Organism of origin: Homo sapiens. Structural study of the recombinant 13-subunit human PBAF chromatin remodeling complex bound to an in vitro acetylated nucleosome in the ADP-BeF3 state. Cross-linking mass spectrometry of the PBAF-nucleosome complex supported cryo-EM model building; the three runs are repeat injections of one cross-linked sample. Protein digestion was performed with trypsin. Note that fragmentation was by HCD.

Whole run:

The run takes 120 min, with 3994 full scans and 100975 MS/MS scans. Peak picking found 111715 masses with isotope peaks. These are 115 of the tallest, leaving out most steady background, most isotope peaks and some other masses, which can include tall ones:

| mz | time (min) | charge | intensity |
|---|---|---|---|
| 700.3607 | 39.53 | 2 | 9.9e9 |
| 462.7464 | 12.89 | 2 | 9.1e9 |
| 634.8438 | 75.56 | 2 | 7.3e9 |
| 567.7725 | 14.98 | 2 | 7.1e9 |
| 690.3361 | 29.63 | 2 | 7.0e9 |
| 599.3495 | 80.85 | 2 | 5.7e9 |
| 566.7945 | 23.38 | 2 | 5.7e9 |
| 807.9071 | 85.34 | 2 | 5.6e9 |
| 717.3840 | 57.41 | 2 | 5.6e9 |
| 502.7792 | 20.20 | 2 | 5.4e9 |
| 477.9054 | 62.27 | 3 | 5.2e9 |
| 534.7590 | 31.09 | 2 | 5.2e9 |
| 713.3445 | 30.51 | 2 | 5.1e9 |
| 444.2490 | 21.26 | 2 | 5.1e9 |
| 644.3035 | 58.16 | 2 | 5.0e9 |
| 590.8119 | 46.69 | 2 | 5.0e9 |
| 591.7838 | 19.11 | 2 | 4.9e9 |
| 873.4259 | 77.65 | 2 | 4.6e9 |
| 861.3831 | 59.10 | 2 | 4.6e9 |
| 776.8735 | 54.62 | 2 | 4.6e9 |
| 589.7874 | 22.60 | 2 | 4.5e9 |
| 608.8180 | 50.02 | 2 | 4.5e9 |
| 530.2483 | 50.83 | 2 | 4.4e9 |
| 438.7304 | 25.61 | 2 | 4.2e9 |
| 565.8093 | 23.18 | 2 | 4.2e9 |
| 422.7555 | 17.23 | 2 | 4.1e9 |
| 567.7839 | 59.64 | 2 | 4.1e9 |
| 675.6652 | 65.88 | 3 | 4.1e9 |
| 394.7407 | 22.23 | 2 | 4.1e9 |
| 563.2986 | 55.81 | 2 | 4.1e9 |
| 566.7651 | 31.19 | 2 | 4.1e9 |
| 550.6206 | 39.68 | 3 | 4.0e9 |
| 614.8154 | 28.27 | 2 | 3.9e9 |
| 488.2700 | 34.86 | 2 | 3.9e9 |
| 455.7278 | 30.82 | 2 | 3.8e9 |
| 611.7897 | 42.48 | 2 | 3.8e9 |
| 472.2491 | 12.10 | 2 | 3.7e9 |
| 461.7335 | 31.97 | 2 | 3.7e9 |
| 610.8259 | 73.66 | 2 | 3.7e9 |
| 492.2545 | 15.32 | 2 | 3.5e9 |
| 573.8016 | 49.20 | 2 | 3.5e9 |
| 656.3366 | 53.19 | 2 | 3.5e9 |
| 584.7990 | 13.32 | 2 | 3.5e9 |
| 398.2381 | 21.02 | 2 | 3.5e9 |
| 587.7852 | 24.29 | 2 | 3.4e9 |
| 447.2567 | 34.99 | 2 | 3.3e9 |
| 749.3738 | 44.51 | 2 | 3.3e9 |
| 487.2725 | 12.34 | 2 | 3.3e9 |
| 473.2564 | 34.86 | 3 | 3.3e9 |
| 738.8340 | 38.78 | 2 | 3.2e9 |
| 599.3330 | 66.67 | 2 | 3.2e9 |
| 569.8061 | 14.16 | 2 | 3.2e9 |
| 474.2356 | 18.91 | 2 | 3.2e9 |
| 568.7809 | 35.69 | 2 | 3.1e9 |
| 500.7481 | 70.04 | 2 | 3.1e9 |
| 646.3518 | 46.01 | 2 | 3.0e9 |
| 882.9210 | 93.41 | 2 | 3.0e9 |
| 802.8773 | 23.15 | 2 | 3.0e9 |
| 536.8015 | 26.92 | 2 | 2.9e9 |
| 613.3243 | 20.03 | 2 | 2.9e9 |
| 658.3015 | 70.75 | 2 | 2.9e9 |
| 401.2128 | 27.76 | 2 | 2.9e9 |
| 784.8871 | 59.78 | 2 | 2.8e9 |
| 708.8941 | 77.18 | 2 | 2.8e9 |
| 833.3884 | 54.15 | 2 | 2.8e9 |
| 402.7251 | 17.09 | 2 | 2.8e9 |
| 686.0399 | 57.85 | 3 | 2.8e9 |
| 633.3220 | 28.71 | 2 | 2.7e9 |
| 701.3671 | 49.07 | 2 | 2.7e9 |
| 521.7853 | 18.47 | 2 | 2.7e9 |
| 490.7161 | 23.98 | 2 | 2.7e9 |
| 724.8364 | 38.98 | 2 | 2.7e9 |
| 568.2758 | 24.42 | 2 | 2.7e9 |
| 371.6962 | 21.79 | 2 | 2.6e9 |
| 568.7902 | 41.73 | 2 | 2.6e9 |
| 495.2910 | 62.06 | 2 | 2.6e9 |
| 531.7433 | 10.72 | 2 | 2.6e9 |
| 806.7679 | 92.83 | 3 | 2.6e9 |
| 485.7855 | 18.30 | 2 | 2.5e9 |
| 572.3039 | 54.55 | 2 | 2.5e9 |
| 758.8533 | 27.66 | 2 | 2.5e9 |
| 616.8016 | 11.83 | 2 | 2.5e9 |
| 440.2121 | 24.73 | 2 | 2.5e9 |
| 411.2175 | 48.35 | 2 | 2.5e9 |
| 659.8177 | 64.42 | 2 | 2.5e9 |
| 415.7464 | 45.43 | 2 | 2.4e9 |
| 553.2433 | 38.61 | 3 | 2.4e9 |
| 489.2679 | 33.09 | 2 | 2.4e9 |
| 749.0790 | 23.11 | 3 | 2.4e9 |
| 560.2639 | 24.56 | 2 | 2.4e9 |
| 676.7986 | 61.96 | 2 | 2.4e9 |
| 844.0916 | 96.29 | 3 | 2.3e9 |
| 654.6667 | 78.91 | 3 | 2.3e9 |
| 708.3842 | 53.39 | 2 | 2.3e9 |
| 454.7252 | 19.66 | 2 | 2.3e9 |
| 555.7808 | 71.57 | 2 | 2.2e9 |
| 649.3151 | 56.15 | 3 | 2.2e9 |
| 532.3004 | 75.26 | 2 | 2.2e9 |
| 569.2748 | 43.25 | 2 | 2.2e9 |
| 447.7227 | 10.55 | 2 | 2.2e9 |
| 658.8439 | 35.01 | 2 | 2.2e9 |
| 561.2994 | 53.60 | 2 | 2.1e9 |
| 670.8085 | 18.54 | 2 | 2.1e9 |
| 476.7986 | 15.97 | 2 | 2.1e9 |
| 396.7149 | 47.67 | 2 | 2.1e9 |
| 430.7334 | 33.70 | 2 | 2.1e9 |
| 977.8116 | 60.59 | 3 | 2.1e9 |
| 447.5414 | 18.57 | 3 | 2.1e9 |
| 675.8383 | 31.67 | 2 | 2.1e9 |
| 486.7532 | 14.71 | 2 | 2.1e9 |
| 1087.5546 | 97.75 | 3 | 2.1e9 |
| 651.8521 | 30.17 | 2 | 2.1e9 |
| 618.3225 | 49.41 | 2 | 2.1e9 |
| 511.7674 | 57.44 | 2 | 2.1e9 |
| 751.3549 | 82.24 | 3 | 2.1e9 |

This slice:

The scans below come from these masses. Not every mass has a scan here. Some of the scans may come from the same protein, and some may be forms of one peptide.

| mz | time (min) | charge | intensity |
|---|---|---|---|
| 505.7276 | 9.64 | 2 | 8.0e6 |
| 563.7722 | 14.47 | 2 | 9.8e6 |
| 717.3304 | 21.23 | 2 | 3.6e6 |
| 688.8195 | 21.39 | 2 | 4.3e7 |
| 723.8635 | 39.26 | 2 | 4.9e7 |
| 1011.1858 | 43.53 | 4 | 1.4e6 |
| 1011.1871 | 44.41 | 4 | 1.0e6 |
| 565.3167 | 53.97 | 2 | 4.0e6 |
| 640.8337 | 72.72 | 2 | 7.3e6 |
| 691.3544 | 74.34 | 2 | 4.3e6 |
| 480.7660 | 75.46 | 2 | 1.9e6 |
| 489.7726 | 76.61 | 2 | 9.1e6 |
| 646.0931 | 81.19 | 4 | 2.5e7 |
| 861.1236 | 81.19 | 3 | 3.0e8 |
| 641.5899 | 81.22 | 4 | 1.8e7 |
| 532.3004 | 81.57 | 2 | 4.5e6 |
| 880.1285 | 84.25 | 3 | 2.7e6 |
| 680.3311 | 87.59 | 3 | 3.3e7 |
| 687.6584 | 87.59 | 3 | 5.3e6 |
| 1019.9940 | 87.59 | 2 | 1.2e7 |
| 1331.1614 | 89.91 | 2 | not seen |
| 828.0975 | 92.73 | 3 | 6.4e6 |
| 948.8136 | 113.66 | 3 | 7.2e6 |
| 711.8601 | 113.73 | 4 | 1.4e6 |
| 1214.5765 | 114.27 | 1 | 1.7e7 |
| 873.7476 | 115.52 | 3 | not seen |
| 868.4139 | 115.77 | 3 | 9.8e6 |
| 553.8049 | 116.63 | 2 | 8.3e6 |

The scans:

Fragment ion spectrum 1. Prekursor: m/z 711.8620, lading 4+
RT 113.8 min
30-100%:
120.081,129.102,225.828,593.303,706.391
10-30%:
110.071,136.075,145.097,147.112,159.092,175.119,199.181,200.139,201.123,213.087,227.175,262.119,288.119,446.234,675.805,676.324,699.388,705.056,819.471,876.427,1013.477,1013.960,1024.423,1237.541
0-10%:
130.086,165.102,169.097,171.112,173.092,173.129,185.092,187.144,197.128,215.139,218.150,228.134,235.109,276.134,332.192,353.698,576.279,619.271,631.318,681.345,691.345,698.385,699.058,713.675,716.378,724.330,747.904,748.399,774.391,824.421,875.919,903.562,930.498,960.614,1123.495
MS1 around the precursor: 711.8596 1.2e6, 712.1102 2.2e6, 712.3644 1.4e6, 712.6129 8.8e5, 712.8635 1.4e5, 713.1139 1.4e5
Proposed peptides:
1) LKMEEYDDVNLLTADFQLLFNNAK: 0.90
Protein: Protein polybromo-1 (PBRM1, Q86U86)
Peak labels:
- immonium F, 120.081
- y1-H2O, 129.102
- y1-NH3, 130.086
- immonium Y, 136.075
- internal TA-CO, 145.097
- y1, 147.112
- internal TA, 173.092
- internal LT-CO, 187.144
- internal LT-H2O, 197.128
- internal LL-CO, 199.181
- y2-H2O, 200.139
- y2-NH3, 201.123
- internal LT, 215.139
- y2, 218.150
- internal LL, 227.175
- internal NL, 228.134
- internal FN, 262.119
- internal FQ, 276.134
- internal TAD, 288.119
- y3, 332.192
- y6++, 353.698
- y4, 446.234
- y5-NH3, 576.279
- y5, 593.303
- b10++, 619.271
- b5, 631.318
- b11++, 675.805
- y6, 706.391
- y13++, 747.904
- y13++ 13C, 748.399
- y7, 819.471
- b15++, 875.919
- b15++ 13C, 876.427
- y8-NH3, 930.498
- b17++, 1013.477
- b8, 1024.423
- b9, 1123.495
- b10, 1237.541

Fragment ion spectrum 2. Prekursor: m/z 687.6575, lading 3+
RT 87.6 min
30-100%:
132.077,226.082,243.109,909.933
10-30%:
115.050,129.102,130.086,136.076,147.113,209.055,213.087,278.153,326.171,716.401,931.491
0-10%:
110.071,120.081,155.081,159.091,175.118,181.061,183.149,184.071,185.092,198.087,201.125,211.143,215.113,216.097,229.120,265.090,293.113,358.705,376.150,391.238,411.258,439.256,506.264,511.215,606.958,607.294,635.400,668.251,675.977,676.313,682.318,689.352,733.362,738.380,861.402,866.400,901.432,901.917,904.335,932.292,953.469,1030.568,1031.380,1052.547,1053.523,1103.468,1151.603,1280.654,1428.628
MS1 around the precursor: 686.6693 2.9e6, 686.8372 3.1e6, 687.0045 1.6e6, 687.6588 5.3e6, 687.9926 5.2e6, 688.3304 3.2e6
Proposed peptides:
1) NQPDYYEVVSQPIDLMK + a sodium ion in place of a proton (+21.982 Da) (site open): 0.90
Protein: Protein polybromo-1 (PBRM1, Q86U86)
Peak labels:
- y1-H2O, 129.102
- y1-NH3, 130.086
- immonium Y, 136.076
- y1, 147.113
- internal PI-CO, 183.149
- internal PD-CO, 185.092
- internal SQ-H2O, 198.087
- internal ID-CO, 201.125
- internal PI, 211.143
- internal PD, 213.087
- a2, 215.113
- internal SQ, 216.097
- b2-NH3, 226.082
- internal ID, 229.120
- b2, 243.109
- y2, 278.153
- internal PID, 326.171
- y6++, 358.705
- internal PDY, 376.150
- y3, 391.238
- internal PIDL, 439.256
- y4, 506.264
- y15+++, 606.958
- y15+++ 13C, 607.294
- y6, 716.401
- y14++, 861.402
- y15++, 909.933
- y8, 931.491
- y9, 1030.568
- y11, 1280.654

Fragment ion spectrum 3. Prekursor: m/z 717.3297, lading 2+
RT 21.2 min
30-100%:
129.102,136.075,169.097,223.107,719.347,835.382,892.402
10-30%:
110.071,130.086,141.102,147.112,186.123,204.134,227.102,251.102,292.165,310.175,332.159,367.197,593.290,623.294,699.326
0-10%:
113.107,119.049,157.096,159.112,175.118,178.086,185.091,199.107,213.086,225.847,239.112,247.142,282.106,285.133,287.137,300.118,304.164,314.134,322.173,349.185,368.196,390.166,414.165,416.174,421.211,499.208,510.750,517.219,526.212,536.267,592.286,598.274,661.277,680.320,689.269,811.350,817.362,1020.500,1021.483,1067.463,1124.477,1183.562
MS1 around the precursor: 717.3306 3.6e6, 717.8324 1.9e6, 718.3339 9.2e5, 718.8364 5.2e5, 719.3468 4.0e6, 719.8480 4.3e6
Proposed peptides:
1) SYYK(cam)PDSPEYK: 0.70
Protein: Protein polybromo-1 (PBRM1, Q86U86), if the peptide is right
Peak labels:
- y1-H2O, 129.102
- y1-NH3, 130.086
- immonium Y, 136.075
- y1, 147.112
- a2, 223.107
- b2, 251.102
- internal PDS-H2O, 282.106
- y2-H2O, 292.165
- internal PDS, 300.118
- y2, 310.175
- internal SPE, 314.134
- internal PEY, 390.166
- b3, 414.165
- y3-H2O, 421.211
- y8++, 510.750
- internal PDSPE, 526.212
- y4, 536.267
- y9++, 592.286
- y5, 623.294
- b6, 811.350
- y7-H2O, 817.362
- y7, 835.382
- y8, 1020.500
- b9, 1124.477
- y9, 1183.562

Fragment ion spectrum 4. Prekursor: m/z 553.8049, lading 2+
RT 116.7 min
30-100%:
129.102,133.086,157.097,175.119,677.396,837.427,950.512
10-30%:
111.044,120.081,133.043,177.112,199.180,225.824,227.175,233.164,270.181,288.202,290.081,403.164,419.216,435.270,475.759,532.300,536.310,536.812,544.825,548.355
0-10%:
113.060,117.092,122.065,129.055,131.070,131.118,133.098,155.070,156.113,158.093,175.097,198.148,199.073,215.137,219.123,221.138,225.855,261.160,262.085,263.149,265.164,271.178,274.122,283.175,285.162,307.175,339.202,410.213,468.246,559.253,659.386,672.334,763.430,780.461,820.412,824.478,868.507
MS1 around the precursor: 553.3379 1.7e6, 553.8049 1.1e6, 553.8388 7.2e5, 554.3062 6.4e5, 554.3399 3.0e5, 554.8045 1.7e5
Proposed peptides:
1) (carb)-LLC(cam)ELFIR: 0.90
Protein: Protein polybromo-1 (PBRM1, Q86U86)
Peak labels:
- immonium F, 120.081
- a1, 129.102
- immonium C(cam), 133.043
- b1, 157.097
- y1-NH3, 158.093
- y1, 175.119
- internal LF-CO, 233.164
- internal LF, 261.160
- internal C(cam)E-CO, 262.085
- b2, 270.181
- y2-NH3, 271.178
- internal LC(cam), 274.122
- y2, 288.202
- internal C(cam)E, 290.081
- y5++, 339.202
- internal LC(cam)E, 403.164
- y6-H2O++, 410.213
- y6++, 419.216
- y3, 435.270
- y7++, 475.759
- y4, 548.355
- b4, 559.253
- y5-H2O, 659.386
- b5, 672.334
- y5, 677.396
- y6, 837.427
- y7, 950.512

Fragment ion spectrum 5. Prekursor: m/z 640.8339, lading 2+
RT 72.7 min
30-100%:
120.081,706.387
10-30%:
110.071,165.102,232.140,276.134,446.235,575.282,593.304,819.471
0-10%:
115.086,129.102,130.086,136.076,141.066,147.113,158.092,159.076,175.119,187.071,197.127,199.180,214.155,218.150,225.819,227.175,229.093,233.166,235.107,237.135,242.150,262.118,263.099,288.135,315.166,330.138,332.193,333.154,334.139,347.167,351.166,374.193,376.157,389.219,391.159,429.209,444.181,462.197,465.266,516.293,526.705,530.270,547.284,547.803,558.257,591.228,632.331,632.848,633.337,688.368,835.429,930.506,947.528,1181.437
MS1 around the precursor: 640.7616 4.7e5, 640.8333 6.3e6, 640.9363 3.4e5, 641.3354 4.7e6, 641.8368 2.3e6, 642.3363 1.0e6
Relative to scan 1, the neutral mass is about 1563.77 Da lighter. Recurring here: scan 1's y1, y2, y3, y4, y5, y6 and y7.
Proposed peptides:
1) ADFQLLFNNAK: 0.99
Protein: Protein polybromo-1 (PBRM1, Q86U86)
Peak labels:
- immonium F, 120.081
- y1-H2O, 129.102
- y1-NH3, 130.086
- y1, 147.113
- a2, 159.076
- b2, 187.071
- internal LL-CO, 199.180
- internal QL-CO, 214.155
- y2, 218.150
- internal LL, 227.175
- internal NN, 229.093
- internal QL, 242.150
- internal FN, 262.118
- internal FQ, 276.134
- y3-NH3, 315.166
- y3, 332.193
- b3, 334.139
- internal FQL, 389.219
- internal DFQ, 391.159
- y4-NH3, 429.209
- y4, 446.235
- b4, 462.197
- a5, 547.284
- y9++, 547.803
- b5-NH3, 558.257
- b5, 575.282
- y5, 593.304
- b6, 688.368
- y6, 706.387
- y7, 819.471
- b7, 835.429
- y8-NH3, 930.506
- y8, 947.528

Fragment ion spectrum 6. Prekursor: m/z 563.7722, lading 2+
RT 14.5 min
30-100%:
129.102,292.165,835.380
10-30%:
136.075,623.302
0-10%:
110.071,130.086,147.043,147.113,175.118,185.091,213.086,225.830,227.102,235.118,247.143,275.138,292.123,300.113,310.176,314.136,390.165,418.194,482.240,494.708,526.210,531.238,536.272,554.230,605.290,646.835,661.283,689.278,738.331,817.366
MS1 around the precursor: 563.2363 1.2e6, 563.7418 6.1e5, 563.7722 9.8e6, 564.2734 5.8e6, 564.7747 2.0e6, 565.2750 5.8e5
Proposed peptides:
1) YKPDSPEYK: 0.99
Protein: Protein polybromo-1 (PBRM1, Q86U86)
Peak labels:
- y1-H2O, 129.102
- y1-NH3, 130.086
- immonium Y, 136.075
- y1, 147.113
- internal SP, 185.091
- internal PD, 213.086
- internal PE, 227.102
- b2-NH3, 275.138
- b2, 292.165
- y2, 310.176
- internal SPE, 314.136
- internal PEY, 390.165
- y7++, 418.194
- y8++, 482.240
- internal PDSPE, 526.210
- y4, 536.272
- y5-H2O, 605.290
- y5, 623.302
- internal PDSPEY, 689.278
- y6, 738.331
- b7, 817.366
- y7, 835.380

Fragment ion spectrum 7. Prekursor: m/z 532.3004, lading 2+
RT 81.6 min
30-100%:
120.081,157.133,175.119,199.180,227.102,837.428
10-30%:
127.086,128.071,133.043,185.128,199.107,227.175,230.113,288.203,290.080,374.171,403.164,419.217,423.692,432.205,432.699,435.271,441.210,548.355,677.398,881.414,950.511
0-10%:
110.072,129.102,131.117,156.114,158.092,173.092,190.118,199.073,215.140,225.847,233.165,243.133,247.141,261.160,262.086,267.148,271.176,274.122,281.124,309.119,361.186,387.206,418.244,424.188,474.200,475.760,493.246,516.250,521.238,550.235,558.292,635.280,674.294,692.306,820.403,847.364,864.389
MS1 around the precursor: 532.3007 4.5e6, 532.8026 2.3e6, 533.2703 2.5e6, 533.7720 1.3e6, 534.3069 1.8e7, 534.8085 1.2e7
Compared with scan 4, the neutral mass is about 43.01 Da lighter. Shared peaks include scan 4's y2, y3, y4, y5, y6, y6++, y7 and y7++. Moved by the same mass: scan 4's b2 to 227.175, b4 to 516.250.
Proposed peptides:
1) LLC(cam)ELFIR: 0.99
Protein: Protein polybromo-1 (PBRM1, Q86U86)
Peak labels:
- immonium F, 120.081
- immonium C(cam), 133.043
- y1-NH3, 158.092
- y1, 175.119
- a2, 199.180
- internal EL-CO, 215.140
- b2, 227.175
- internal LF-CO, 233.165
- internal EL, 243.133
- internal LF, 261.160
- internal C(cam)E-CO, 262.086
- y2-NH3, 271.176
- internal LC(cam), 274.122
- y2, 288.203
- internal C(cam)E, 290.080
- b3, 387.206
- internal LC(cam)E, 403.164
- y3-NH3, 418.244
- y6++, 419.217
- y3, 435.271
- y7++, 475.760
- b4, 516.250
- y4, 548.355
- internal C(cam)ELF, 550.235
- y5, 677.398
- y6-NH3, 820.403
- y6, 837.428
- y7, 950.511

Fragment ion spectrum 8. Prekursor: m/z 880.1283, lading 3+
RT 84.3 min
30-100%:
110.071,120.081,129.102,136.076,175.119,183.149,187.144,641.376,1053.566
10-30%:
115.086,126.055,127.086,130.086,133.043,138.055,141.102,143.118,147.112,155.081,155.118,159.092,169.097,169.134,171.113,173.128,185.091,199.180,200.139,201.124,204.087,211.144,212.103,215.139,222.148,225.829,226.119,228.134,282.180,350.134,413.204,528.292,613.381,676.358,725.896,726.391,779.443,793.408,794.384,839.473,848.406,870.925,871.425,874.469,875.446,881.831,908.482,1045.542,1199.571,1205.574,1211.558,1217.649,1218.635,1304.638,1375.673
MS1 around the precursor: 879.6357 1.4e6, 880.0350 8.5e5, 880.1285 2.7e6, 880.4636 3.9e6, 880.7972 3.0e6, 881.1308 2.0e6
Proposed peptides:
1) (cam)-RLSNLPTVDPIAVC(cam)HELYNTIR: 0.70
Protein: Protein polybromo-1 (PBRM1, Q86U86), if the peptide is right
Peak labels:
- immonium H, 110.071
- immonium C(cam), 133.043
- immonium Y, 136.076
- y1, 175.119
- internal PIA, 282.180
- internal PTVD, 413.204
- b4, 528.292
- a5, 613.381
- b5, 641.376
- y6, 779.443
- y13++, 793.408
- b7, 839.473
- y7, 908.482
- y8, 1045.542
- b9, 1053.566
- y9, 1205.574
- y10, 1304.638
- y11, 1375.673

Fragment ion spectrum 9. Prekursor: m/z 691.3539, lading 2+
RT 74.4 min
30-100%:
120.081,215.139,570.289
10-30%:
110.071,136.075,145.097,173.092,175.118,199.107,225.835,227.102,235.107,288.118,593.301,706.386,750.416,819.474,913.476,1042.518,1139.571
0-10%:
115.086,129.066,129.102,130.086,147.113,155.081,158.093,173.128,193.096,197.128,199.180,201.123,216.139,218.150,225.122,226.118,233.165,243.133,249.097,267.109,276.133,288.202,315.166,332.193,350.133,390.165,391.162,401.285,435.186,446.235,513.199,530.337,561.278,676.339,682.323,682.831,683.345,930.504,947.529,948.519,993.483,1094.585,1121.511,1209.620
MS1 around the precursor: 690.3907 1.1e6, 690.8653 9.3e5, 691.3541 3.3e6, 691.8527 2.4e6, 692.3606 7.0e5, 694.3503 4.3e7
Against scan 5, the neutral mass is about 101.04 Da heavier. Shared peaks include that scan's y1, y2, y3, y4, y5, y6, y7 and y8. Moved by the same mass: that scan's b2 to 288.118 (b3 here), b3 to 435.186 (b4 here).
Proposed peptides:
1) TADFQLLFNNAK: 0.99
Protein: Protein polybromo-1 (PBRM1, Q86U86)
Peak labels:
- immonium F, 120.081
- y1-H2O, 129.102
- y1-NH3, 130.086
- a2, 145.097
- y1, 147.113
- b2-H2O, 155.081
- b2, 173.092
- y2-NH3, 201.123
- y2, 218.150
- b3, 288.118
- y3-NH3, 315.166
- y3, 332.193
- internal DFQ, 391.162
- b4, 435.186
- y4, 446.235
- y5, 593.301
- y6, 706.386
- y7, 819.474
- y8-NH3, 930.504
- y8, 947.529
- y9, 1094.585
- y10, 1209.620

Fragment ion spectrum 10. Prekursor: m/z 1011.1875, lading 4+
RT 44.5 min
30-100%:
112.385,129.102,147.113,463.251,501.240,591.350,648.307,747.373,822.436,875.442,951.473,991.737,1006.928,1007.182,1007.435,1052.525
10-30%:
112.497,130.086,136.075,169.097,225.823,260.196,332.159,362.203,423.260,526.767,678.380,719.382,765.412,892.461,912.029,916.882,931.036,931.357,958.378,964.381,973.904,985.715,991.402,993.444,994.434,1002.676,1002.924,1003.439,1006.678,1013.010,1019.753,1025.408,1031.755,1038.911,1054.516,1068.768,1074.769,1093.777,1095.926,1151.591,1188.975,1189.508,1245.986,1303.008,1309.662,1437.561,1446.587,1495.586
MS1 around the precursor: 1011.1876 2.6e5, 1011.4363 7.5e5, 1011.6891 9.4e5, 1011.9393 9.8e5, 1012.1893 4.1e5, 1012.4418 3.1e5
Proposed peptides:
1) TRNEFVQKGEAD(-h2o)DEDDDEDGQDNQGTVTEGSSPAYLK: 0.15
2) TRNEFVQKGEADD(-h2o)EDDDEDGQDNQGTVTEGSSPAYLK: 0.15
3) TRNEFVQKGEADDED(-h2o)DDEDGQDNQGTVTEGSSPAYLK: 0.15
4) TRNEFVQKGEADDEDD(-h2o)DEDGQDNQGTVTEGSSPAYLK: 0.15
Protein: Protein polybromo-1 (PBRM1, Q86U86), if the peptide is right
Peak labels (first sequence):
- y1-H2O, 129.102
- y1-NH3, 130.086
- immonium Y, 136.075
- y1, 147.113
- internal PA, 169.097
- y2, 260.196
- internal PAY, 332.159
- y3, 423.260
- b4, 501.240
- y10++, 526.767
- y5, 591.350
- b5, 648.307
- y6, 678.380
- a6, 719.382
- b6, 747.373
- y7, 765.412
- y8, 822.436
- b7, 875.442
- y9, 951.473
- b26+++, 964.381
- b17++, 973.904
- p-H2O++++, 1006.678
- p-NH3++++, 1006.928
- p-NH3++++ 13C, 1007.182
- p-NH3++++ 13C2, 1007.435
- y10, 1052.525
- b19++, 1095.926
- y11, 1151.591
- b22++, 1245.986
- b23++, 1303.008
- y13, 1309.662
- b26-NH3++, 1437.561

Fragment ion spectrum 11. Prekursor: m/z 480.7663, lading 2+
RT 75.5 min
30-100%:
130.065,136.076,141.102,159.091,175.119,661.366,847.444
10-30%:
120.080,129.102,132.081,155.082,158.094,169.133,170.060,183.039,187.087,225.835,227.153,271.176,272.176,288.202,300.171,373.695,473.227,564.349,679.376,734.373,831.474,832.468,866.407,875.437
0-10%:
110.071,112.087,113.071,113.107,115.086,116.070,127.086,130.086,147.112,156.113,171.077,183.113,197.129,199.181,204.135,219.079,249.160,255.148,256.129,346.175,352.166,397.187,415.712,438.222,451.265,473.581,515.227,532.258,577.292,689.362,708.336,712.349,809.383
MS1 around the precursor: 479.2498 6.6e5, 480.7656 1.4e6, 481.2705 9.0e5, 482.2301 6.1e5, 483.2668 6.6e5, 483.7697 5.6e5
Proposed peptides:
1) LWD(-h2o)LYLR: 0.90
Protein: Protein polybromo-1 (PBRM1, Q86U86)
Peak labels:
- immonium R-NH3, 112.087
- immonium Y, 136.076
- y1-NH3, 158.094
- immonium W, 159.091
- y1, 175.119
- y2-NH3, 271.176
- a2, 272.176
- y2, 288.202
- b2, 300.171
- b3, 397.187
- y6-NH3++, 415.712
- y3, 451.265
- y4, 564.349
- y5, 661.366
- y6, 847.444

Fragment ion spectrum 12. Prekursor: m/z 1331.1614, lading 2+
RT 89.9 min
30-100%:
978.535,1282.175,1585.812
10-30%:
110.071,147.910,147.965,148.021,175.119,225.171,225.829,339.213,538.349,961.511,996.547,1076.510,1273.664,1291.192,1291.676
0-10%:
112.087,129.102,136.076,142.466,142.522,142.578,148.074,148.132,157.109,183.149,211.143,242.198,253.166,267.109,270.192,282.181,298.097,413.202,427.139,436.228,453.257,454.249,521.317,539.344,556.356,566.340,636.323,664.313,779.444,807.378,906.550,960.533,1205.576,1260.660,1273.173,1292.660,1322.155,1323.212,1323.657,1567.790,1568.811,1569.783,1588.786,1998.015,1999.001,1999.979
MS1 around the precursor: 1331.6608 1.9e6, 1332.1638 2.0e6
Proposed peptides:
1) RLS(ph)NLPTVDPIAVC(cam)HELYNTIR: 0.90
Protein: Protein polybromo-1 (PBRM1, Q86U86)
Peak labels:
- immonium H, 110.071
- immonium R-NH3, 112.087
- immonium Y, 136.076
- y1-H2O, 157.109
- y1, 175.119
- internal LP-CO, 183.149
- internal LP, 211.143
- a2, 242.198
- b2-NH3, 253.166
- internal HE, 267.109
- b2, 270.192
- internal PIA, 282.181
- internal C(cam)H, 298.097
- b3-H3PO4, 339.213
- internal PTVD, 413.202
- internal C(cam)HE, 427.139
- b4-H3PO4, 453.257
- b5-H3PO4, 566.340
- a5, 636.323
- b5, 664.313
- y6, 779.444
- b9-H3PO4, 978.535
- b9, 1076.510
- y9, 1205.576
- p-H3PO4++, 1282.175
- p-H2O++, 1322.155
- y13-H2O, 1567.790
- y13-NH3, 1568.811
- y13, 1585.812
- y17, 1998.015
- y17 13C, 1999.001

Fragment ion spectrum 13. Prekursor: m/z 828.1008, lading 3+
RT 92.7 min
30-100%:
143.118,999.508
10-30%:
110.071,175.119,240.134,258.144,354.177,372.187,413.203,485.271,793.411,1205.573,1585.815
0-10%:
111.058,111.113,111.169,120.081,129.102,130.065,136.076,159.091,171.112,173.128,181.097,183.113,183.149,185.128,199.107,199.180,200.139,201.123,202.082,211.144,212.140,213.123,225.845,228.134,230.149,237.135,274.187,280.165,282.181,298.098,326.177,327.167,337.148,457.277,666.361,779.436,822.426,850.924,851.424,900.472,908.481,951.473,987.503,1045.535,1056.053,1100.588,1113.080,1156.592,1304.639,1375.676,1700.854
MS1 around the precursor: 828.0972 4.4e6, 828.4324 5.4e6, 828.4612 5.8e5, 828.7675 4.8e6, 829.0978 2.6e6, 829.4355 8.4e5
Compared with scan 12, this peptide measures about 179.03 Da lighter. The peaks in common include scan 12's y1, y6, y9 and y13.
Proposed peptides:
1) (cam)-LSNLPTVDPIAVC(cam)HELYNTIR: 0.85
Protein: Protein polybromo-1 (PBRM1, Q86U86)
Peak labels:
- immonium H, 110.071
- immonium Y, 136.076
- a1, 143.118
- b1, 171.112
- internal TV-CO, 173.128
- y1, 175.119
- internal PT-H2O, 181.097
- internal TV-H2O, 183.113
- internal LP-CO, 183.149
- internal IA, 185.128
- internal PT, 199.107
- internal NL-CO, 200.139
- internal TV, 201.123
- internal SN, 202.082
- internal LP, 211.144
- internal NL, 228.134
- a2, 230.149
- b2-H2O, 240.134
- b2, 258.144
- internal PIA, 282.181
- internal C(cam)H, 298.098
- b3-H2O, 354.177
- b3, 372.187
- internal PTVD, 413.203
- a4, 457.277
- b4, 485.271
- y5, 666.361
- y6, 779.436
- y13++, 793.411
- p-NH3+++, 822.426
- y14++, 850.924
- y14++ 13C, 851.424
- y7, 908.481
- y17++, 999.508
- y8, 1045.535
- y18++, 1056.053
- y19++, 1113.080
- y20++, 1156.592
- y9, 1205.573
- y10, 1304.639
- y11, 1375.676
- y13, 1585.815
- y14, 1700.854

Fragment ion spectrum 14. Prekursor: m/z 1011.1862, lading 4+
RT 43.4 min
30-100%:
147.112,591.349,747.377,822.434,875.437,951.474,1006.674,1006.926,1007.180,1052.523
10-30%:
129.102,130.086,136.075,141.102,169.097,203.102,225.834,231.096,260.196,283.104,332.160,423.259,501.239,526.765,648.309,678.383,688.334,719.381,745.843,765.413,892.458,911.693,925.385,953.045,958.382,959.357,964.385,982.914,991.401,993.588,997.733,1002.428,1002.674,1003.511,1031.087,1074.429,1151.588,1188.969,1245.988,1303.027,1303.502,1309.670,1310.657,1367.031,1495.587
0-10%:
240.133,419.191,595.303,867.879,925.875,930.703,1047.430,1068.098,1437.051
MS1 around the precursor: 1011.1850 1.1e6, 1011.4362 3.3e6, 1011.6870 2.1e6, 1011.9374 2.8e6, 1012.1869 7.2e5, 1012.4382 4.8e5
Proposed peptides:
1) TRNEFVQKGEADDEDDDEDGQD(-h2o)NQGTVTEGSSPAYLK: 0.40
2) TRNEFVQKGEADDEDDDED(-h2o)GQDNQGTVTEGSSPAYLK: 0.40
Protein: Protein polybromo-1 (PBRM1, Q86U86)
Peak labels (first sequence):
- y1-H2O, 129.102
- y1-NH3, 130.086
- immonium Y, 136.075
- internal PA-CO, 141.102
- y1, 147.112
- internal PA, 169.097
- internal TE-CO, 203.102
- internal TE, 231.096
- y2, 260.196
- internal GQD(-h2o), 283.104
- internal PAY, 332.160
- internal SPAY, 419.191
- y3, 423.259
- b4, 501.239
- y10++, 526.765
- y5, 591.349
- b10++, 595.303
- b5, 648.309
- y6, 678.383
- b12++, 688.334
- a6, 719.381
- b13++, 745.843
- b6, 747.377
- y7, 765.413
- y8, 822.434
- b15++, 867.879
- b7, 875.437
- b24+++, 911.693
- b16++, 925.385
- b25+++, 930.703
- y9, 951.474
- b26+++, 964.385
- b17++, 982.914
- p-H2O++++, 1006.674
- p-NH3++++, 1006.926
- p-NH3++++ 13C, 1007.180
- b28+++, 1031.087
- b18++, 1047.430
- y10, 1052.523
- y11, 1151.588
- b21-NH3++, 1188.969
- b22++, 1245.988
- b23++, 1303.027
- y13, 1309.670
- b24++, 1367.031
- b26-H2O++, 1437.051
- b27++, 1495.587

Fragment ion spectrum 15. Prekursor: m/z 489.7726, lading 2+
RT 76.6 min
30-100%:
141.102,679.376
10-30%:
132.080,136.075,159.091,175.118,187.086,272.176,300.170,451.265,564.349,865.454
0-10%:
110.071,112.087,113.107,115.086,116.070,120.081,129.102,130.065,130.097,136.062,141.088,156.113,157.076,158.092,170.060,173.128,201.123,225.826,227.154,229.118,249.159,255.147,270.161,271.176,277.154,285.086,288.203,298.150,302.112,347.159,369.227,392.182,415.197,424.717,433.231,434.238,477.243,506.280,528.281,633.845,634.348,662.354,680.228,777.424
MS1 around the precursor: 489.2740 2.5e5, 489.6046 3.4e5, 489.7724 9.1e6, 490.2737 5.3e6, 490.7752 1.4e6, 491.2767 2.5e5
Against scan 11, this peptide measures about 18.01 Da heavier. Shared peaks include scan 11's b2, y1, y2, y3 and y4. Shifted by that mass: scan 11's b3 to 415.197, y5 to 679.376, y6 to 865.454.
Proposed peptides:
1) LWDLYLR: 0.99
Protein: Protein polybromo-1 (PBRM1, Q86U86)
Peak labels:
- immonium R-NH3, 112.087
- immonium Y, 136.075
- y1-NH3, 158.092
- immonium W, 159.091
- y1, 175.118
- internal DL-CO, 201.123
- internal DL, 229.118
- internal LY-CO, 249.159
- y2-NH3, 271.176
- a2, 272.176
- internal LY, 277.154
- y2, 288.203
- b2, 300.170
- internal WD, 302.112
- internal DLY, 392.182
- b3, 415.197
- y6-NH3++, 424.717
- y6++, 433.231
- y3-NH3, 434.238
- y3, 451.265
- b4, 528.281
- y4, 564.349
- y5-NH3, 662.354
- y5, 679.376
- y6, 865.454

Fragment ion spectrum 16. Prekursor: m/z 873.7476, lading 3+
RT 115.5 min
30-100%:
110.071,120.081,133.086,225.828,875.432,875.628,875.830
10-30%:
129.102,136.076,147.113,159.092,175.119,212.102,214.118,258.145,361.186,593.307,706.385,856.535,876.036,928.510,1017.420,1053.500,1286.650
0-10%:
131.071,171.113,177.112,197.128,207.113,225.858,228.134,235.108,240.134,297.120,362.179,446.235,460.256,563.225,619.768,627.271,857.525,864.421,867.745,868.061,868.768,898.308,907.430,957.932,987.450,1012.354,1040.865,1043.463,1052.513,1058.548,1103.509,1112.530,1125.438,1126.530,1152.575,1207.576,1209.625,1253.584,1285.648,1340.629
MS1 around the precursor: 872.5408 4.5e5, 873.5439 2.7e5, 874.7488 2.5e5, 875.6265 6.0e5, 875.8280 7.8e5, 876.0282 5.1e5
Compared with scan 1, the neutral mass is about 225.20 Da lighter. The peaks in common include that scan's y1, y4, y5 and y6. Moved by the same mass: scan 1's b9 to 898.308 (b7 here), b10 to 1012.354 (b8 here).
Proposed peptides:
1) M(ox)EEYDDVNLLTADFQLLFNNAK: 0.90
Protein: Protein polybromo-1 (PBRM1, Q86U86)
Peak labels:
- immonium F, 120.081
- y1-H2O, 129.102
- immonium Y, 136.076
- y1, 147.113
- y4, 446.235
- y5, 593.307
- y6, 706.385
- p-H2O+++, 867.745
- p-NH3+++, 868.061
- b7, 898.308
- b8, 1012.354
- b9, 1125.438
- y10, 1209.625

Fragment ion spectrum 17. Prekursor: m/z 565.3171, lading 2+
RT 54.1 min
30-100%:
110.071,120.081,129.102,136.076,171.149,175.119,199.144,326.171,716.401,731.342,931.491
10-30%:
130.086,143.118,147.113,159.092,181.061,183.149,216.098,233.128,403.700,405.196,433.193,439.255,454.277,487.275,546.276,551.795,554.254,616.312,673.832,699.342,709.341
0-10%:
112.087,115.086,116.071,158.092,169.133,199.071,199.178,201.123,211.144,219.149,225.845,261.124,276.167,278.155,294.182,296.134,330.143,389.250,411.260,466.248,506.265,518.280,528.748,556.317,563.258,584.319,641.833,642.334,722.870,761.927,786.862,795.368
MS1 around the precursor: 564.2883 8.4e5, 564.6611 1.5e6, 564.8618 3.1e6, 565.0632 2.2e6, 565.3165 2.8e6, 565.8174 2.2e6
Against scan 2, this peptide measures about 931.33 Da lighter. The peaks in common include scan 2's y1, y2, y4, y6 and y8.
Proposed peptides:
1) VVSQPIDLMK: 0.99
Protein: Protein polybromo-1 (PBRM1, Q86U86)
Peak labels:
- y1-H2O, 129.102
- y1-NH3, 130.086
- y1, 147.113
- a2, 171.149
- b2, 199.144
- y2-NH3, 261.124
- y2, 278.155
- internal PID, 326.171
- internal PIDL, 439.255
- y8++, 466.248
- y4, 506.265
- p-H2O++, 556.317
- y6, 716.401
- y8, 931.491

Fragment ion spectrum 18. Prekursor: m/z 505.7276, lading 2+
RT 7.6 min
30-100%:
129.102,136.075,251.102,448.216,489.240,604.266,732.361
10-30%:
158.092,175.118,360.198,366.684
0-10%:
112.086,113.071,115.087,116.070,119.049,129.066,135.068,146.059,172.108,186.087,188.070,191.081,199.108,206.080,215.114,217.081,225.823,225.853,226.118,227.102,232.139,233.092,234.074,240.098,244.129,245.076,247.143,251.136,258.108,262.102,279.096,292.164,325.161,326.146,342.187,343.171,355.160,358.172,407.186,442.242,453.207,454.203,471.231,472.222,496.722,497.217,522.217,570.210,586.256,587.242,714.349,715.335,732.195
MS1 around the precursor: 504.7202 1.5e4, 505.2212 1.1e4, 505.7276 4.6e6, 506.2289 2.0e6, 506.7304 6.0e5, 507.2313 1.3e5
Proposed peptides:
1) DYKDEQGR: 0.99
Protein: Protein polybromo-1 (PBRM1, Q86U86)
Peak labels:
- immonium R-NH3, 112.086
- immonium Y, 136.075
- y1-NH3, 158.092
- y1, 175.118
- internal QG, 186.087
- y2-NH3, 215.114
- internal DE-CO, 217.081
- y2, 232.139
- internal EQ-H2O, 240.098
- internal KD, 244.129
- internal DE, 245.076
- a2, 251.102
- internal EQ, 258.108
- b2, 279.096
- internal YK, 292.164
- y3-H2O, 342.187
- y3-NH3, 343.171
- y6-NH3++, 358.172
- y3, 360.198
- y6++, 366.684
- y7++, 448.216
- y4-H2O, 471.231
- y4, 489.240
- p-H2O++, 496.722
- p-NH3++, 497.217
- b4, 522.217
- y5-H2O, 586.256
- y5-NH3, 587.242
- y5, 604.266
- y6-H2O, 714.349
- y6-NH3, 715.335
- y6, 732.361

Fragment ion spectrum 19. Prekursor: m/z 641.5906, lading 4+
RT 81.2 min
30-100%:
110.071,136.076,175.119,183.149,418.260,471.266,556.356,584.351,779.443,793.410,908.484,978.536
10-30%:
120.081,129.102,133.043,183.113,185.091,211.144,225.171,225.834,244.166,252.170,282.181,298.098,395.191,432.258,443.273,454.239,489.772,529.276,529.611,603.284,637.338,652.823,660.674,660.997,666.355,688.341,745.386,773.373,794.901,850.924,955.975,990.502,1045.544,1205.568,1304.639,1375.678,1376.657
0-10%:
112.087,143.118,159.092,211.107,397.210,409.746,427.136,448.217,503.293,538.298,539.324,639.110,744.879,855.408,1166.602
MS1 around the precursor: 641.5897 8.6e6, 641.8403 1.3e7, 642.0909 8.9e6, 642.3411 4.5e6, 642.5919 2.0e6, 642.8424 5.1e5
Compared with scan 13, this peptide measures about 81.05 Da heavier. Shared peaks include that scan's y6, y7, y8, y9, y10, y11, y13++ and y14++.
Proposed peptides:
1) RLSNLPT(-h2o)VDPIAVC(cam)HELYNTIR: 0.85
Protein: Protein polybromo-1 (PBRM1, Q86U86)
Peak labels:
- immonium H, 110.071
- immonium R-NH3, 112.087
- immonium C(cam), 133.043
- immonium Y, 136.076
- y1, 175.119
- internal T(-h2o)V, 183.113
- internal LP-CO, 183.149
- internal LP, 211.144
- internal PIA, 282.181
- internal C(cam)H, 298.098
- internal PT(-h2o)VD, 395.191
- internal DPIA, 397.210
- internal C(cam)HE, 427.136
- b8++, 432.258
- a4, 443.273
- b4-NH3, 454.239
- b4, 471.266
- b9++, 489.772
- y4, 503.293
- y13+++, 529.276
- y13+++ 13C, 529.611
- b10++, 538.298
- a5, 556.356
- b5, 584.351
- y9++, 603.284
- p-NH3++++, 637.338
- y10++, 652.823
- y17+++, 660.674
- y5, 666.355
- y11++, 688.341
- y12++, 744.879
- y12++ 13C, 745.386
- y6, 779.443
- y13++, 793.410
- y14++, 850.924
- y7, 908.484
- b9, 978.536
- y17++, 990.502
- y8, 1045.544
- y9, 1205.568
- y10, 1304.639
- y11, 1375.678

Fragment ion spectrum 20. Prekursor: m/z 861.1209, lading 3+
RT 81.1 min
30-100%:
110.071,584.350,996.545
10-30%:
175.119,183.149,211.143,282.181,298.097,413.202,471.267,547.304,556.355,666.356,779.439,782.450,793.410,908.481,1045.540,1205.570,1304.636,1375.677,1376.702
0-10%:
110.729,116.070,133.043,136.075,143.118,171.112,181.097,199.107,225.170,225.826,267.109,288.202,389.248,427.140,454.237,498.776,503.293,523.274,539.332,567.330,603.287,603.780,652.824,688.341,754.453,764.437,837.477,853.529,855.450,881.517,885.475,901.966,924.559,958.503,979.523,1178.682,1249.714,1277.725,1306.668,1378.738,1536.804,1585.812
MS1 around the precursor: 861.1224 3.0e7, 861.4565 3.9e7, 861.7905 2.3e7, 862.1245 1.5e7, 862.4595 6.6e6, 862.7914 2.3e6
Compared with scan 19, this peptide measures about 18.01 Da heavier. The peaks in common include that scan's y8, y9, y9++, y10, y10++, y11, y11++ and y13++. Shifted by that mass, divided by the ion's charge: scan 19's b9 to 996.545, b9++ to 498.776, b10++ to 547.304.
Proposed peptides:
1) RLSNLPTVDPIAVC(cam)HELYNTIR: 0.99
Protein: Protein polybromo-1 (PBRM1, Q86U86)
Peak labels:
- immonium H, 110.071
- immonium C(cam), 133.043
- immonium Y, 136.075
- internal AV-CO, 143.118
- internal AV, 171.112
- y1, 175.119
- internal PT-H2O, 181.097
- internal LP-CO, 183.149
- internal PT, 199.107
- internal LP, 211.143
- internal HE, 267.109
- internal PIA, 282.181
- y2, 288.202
- internal C(cam)H, 298.097
- y3, 389.248
- internal PTVD, 413.202
- internal C(cam)HE, 427.140
- b4-NH3, 454.237
- b4, 471.267
- b9++, 498.776
- y4, 503.293
- y8++, 523.274
- b10++, 547.304
- a5, 556.355
- b5, 584.350
- y9++, 603.287
- y10++, 652.824
- y5, 666.356
- y11++, 688.341
- a7, 754.453
- b7-H2O, 764.437
- y6, 779.439
- b7, 782.450
- y13++, 793.410
- a8, 853.529
- p-NH3+++, 855.450
- b8, 881.517
- b16++, 901.966
- y7, 908.481
- b17++, 958.503
- b9-NH3, 979.523
- b9, 996.545
- y8, 1045.540
- y9, 1205.570
- b12, 1277.725
- y10, 1304.636
- y11, 1375.677
- b14, 1536.804
- y13, 1585.812

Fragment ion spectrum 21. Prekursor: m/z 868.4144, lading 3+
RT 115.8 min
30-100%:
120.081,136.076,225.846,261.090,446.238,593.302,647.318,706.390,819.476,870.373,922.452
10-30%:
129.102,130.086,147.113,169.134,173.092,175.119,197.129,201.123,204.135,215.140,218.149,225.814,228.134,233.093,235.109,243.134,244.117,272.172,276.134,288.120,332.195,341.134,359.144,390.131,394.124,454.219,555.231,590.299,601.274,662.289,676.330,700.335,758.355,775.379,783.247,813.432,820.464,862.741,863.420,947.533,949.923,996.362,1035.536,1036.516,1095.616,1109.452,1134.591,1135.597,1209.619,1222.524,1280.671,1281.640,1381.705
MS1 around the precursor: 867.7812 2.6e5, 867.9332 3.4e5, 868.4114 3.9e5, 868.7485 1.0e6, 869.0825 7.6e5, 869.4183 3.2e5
Against scan 16, the neutral mass is about 16.00 Da lighter. The peaks in common include that scan's y1, y4, y5, y6 and y10. Moved by the same mass: that scan's b8 to 996.362, b9 to 1109.452.
Proposed peptides:
1) MEEYDDVNLLTADFQLLFNNAK: 0.99
Protein: Protein polybromo-1 (PBRM1, Q86U86)
Peak labels:
- immonium F, 120.081
- y1-H2O, 129.102
- y1-NH3, 130.086
- immonium Y, 136.076
- y1, 147.113
- internal TA, 173.092
- internal LT-H2O, 197.129
- y2-NH3, 201.123
- internal LT, 215.140
- y2, 218.149
- internal NL, 228.134
- a2, 233.093
- b2, 261.090
- internal FQ, 276.134
- internal TAD, 288.120
- y3, 332.195
- b3, 390.131
- internal YDD, 394.124
- y4, 446.238
- y5, 593.302
- y6, 706.390
- b6, 783.247
- y7, 819.476
- p-NH3+++, 862.741
- y8, 947.533
- b8, 996.362
- b9, 1109.452
- y10, 1209.619
- b10, 1222.524
- y11, 1280.671
- y12, 1381.705

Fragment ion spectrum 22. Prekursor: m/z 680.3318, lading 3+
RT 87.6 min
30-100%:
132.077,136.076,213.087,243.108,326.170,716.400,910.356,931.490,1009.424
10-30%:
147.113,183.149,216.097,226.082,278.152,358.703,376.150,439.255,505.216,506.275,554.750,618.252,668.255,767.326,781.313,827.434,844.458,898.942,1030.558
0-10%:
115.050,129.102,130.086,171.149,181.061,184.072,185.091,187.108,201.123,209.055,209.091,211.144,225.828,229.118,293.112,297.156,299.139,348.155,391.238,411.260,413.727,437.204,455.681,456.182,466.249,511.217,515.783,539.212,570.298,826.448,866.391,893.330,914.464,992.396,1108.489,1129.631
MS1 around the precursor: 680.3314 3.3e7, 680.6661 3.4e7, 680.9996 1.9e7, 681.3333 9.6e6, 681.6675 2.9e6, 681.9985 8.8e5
Relative to scan 2, this peptide measures about 21.98 Da lighter. The peaks in common include that scan's b2, y1, y2, y3, y6, y6++, y8 and y9. Shifted by that mass, divided by the ion's charge: that scan's y15++ to 898.942.
Proposed peptides:
1) NQPDYYEVVSQPIDLMK: 0.99
Protein: Protein polybromo-1 (PBRM1, Q86U86)
Peak labels:
- y1-H2O, 129.102
- y1-NH3, 130.086
- immonium Y, 136.076
- y1, 147.113
- internal PI-CO, 183.149
- internal PD-CO, 185.091
- internal VS, 187.108
- internal EV-CO, 201.123
- internal PI, 211.144
- internal PD, 213.087
- internal SQ, 216.097
- b2-NH3, 226.082
- internal EV, 229.118
- b2, 243.108
- y2, 278.152
- internal YE, 293.112
- internal PID, 326.170
- y6++, 358.703
- internal PDY, 376.150
- y3, 391.238
- y7-H2O++, 413.727
- internal PIDL, 439.255
- y8++, 466.249
- y9++, 515.783
- internal PDYY, 539.212
- internal PIDLM, 570.298
- b5, 618.252
- internal PDYYE, 668.255
- y6, 716.400
- internal PDYYEV, 767.326
- b6, 781.313
- y7-H2O, 826.448
- y7-NH3, 827.434
- y7, 844.458
- b7-NH3, 893.330
- y15++, 898.942
- b7, 910.356
- y8-NH3, 914.464
- y8, 931.490
- b8-NH3, 992.396
- b8, 1009.424
- y9, 1030.558
- b9, 1108.489
- y10, 1129.631

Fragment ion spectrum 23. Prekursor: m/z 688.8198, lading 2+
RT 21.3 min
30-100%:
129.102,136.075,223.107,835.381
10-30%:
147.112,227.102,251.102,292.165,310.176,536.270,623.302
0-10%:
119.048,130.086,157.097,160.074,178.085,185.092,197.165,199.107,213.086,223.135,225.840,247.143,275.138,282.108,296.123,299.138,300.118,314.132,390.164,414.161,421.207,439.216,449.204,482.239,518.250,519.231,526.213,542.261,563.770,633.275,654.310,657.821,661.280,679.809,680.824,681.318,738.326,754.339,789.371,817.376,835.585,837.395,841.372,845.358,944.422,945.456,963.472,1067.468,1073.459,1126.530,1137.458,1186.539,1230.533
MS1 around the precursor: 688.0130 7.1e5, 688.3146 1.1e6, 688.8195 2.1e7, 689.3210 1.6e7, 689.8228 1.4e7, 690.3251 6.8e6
Relative to scan 6, this peptide measures about 250.10 Da heavier. Recurring here: scan 6's y1, y2, y4, y5, y6, y7 and y8++. Shifted by that mass: that scan's b2 to 542.261 (b4 here), b7 to 1067.468 (b9 here).
Proposed peptides:
1) SYYKPDSPEYK: 0.99
Protein: Protein polybromo-1 (PBRM1, Q86U86)
Peak labels:
- y1-H2O, 129.102
- y1-NH3, 130.086
- immonium Y, 136.075
- y1, 147.112
- internal SP-CO, 157.097
- internal SP, 185.092
- internal PE-CO, 199.107
- internal PD, 213.086
- a2, 223.107
- internal PE, 227.102
- b2, 251.102
- internal PDS-H2O, 282.108
- y2-H2O, 292.165
- internal SPE-H2O, 296.123
- internal PDS, 300.118
- y2, 310.176
- internal SPE, 314.132
- internal PEY, 390.164
- b3, 414.161
- y3-H2O, 421.207
- y3, 439.216
- y8++, 482.239
- internal PDSPE, 526.213
- y4, 536.270
- b4, 542.261
- y9++, 563.770
- y5, 623.302
- p-H2O++, 679.809
- y6, 738.326
- b6, 754.339
- y7-H2O, 817.376
- y7, 835.381
- b7, 841.372
- y8-H2O, 945.456
- y8, 963.472
- b9, 1067.468
- y9, 1126.530
- b10, 1230.533

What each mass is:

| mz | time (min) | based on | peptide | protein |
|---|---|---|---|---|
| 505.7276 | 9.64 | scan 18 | DYKDEQGR | PBRM1 |
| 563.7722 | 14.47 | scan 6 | YKPDSPEYK | PBRM1 |
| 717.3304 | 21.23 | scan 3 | SYYK(cam)PDSPEYK (uncertain) | PBRM1, if the peptide is right |
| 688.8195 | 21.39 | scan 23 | SYYKPDSPEYK | PBRM1 |
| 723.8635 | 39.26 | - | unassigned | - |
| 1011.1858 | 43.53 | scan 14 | TRNEFVQKGEADDEDDDEDGQD(-h2o)NQGTVTEGSSPAYLK (site uncertain) | PBRM1 |
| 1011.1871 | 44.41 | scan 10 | TRNEFVQKGEAD(-h2o)DEDDDEDGQDNQGTVTEGSSPAYLK (only a guess) | PBRM1, if the peptide is right |
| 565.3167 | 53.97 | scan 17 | VVSQPIDLMK | PBRM1 |
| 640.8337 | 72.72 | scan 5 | ADFQLLFNNAK | PBRM1 |
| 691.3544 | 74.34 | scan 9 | TADFQLLFNNAK | PBRM1 |
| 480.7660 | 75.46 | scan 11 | LWD(-h2o)LYLR | PBRM1 |
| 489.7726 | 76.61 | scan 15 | LWDLYLR | PBRM1 |
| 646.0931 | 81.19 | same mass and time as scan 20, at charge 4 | RLSNLPTVDPIAVC(cam)HELYNTIR | PBRM1 |
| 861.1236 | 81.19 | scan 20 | RLSNLPTVDPIAVC(cam)HELYNTIR | PBRM1 |
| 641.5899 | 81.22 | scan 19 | RLSNLPT(-h2o)VDPIAVC(cam)HELYNTIR | PBRM1 |
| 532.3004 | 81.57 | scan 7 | LLC(cam)ELFIR | PBRM1 |
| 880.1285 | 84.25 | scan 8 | (cam)-RLSNLPTVDPIAVC(cam)HELYNTIR (uncertain) | PBRM1, if the peptide is right |
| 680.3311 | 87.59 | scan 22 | NQPDYYEVVSQPIDLMK | PBRM1 |
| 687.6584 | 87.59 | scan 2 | NQPDYYEVVSQPIDLMK, carrying a sodium ion in place of a proton (+21.982 Da) at an undetermined site | PBRM1 |
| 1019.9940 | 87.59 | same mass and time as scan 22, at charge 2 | NQPDYYEVVSQPIDLMK | PBRM1 |
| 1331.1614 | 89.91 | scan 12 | RLS(ph)NLPTVDPIAVC(cam)HELYNTIR | PBRM1 |
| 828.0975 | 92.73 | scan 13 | (cam)-LSNLPTVDPIAVC(cam)HELYNTIR | PBRM1 |
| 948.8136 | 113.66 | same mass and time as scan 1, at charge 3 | LKMEEYDDVNLLTADFQLLFNNAK | PBRM1 |
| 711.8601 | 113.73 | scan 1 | LKMEEYDDVNLLTADFQLLFNNAK | PBRM1 |
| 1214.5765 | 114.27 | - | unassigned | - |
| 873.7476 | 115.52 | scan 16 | M(ox)EEYDDVNLLTADFQLLFNNAK | PBRM1 |
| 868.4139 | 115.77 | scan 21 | MEEYDDVNLLTADFQLLFNNAK | PBRM1 |
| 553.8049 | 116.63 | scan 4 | (carb)-LLC(cam)ELFIR | PBRM1 |

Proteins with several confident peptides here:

- Scans 1, 2, 4, 5, 6, 7, 9, 11, 12, 13, 14, 15, 16, 17, 18, 19, 20, 21, 22 and 23: 14 peptides of Protein polybromo-1 (PBRM1, Q86U86). These scans cover residues 37-74, 80-96, 101-135 and 140-183 of its 1689 residues. Scans 3, 8 and 10 may belong here too.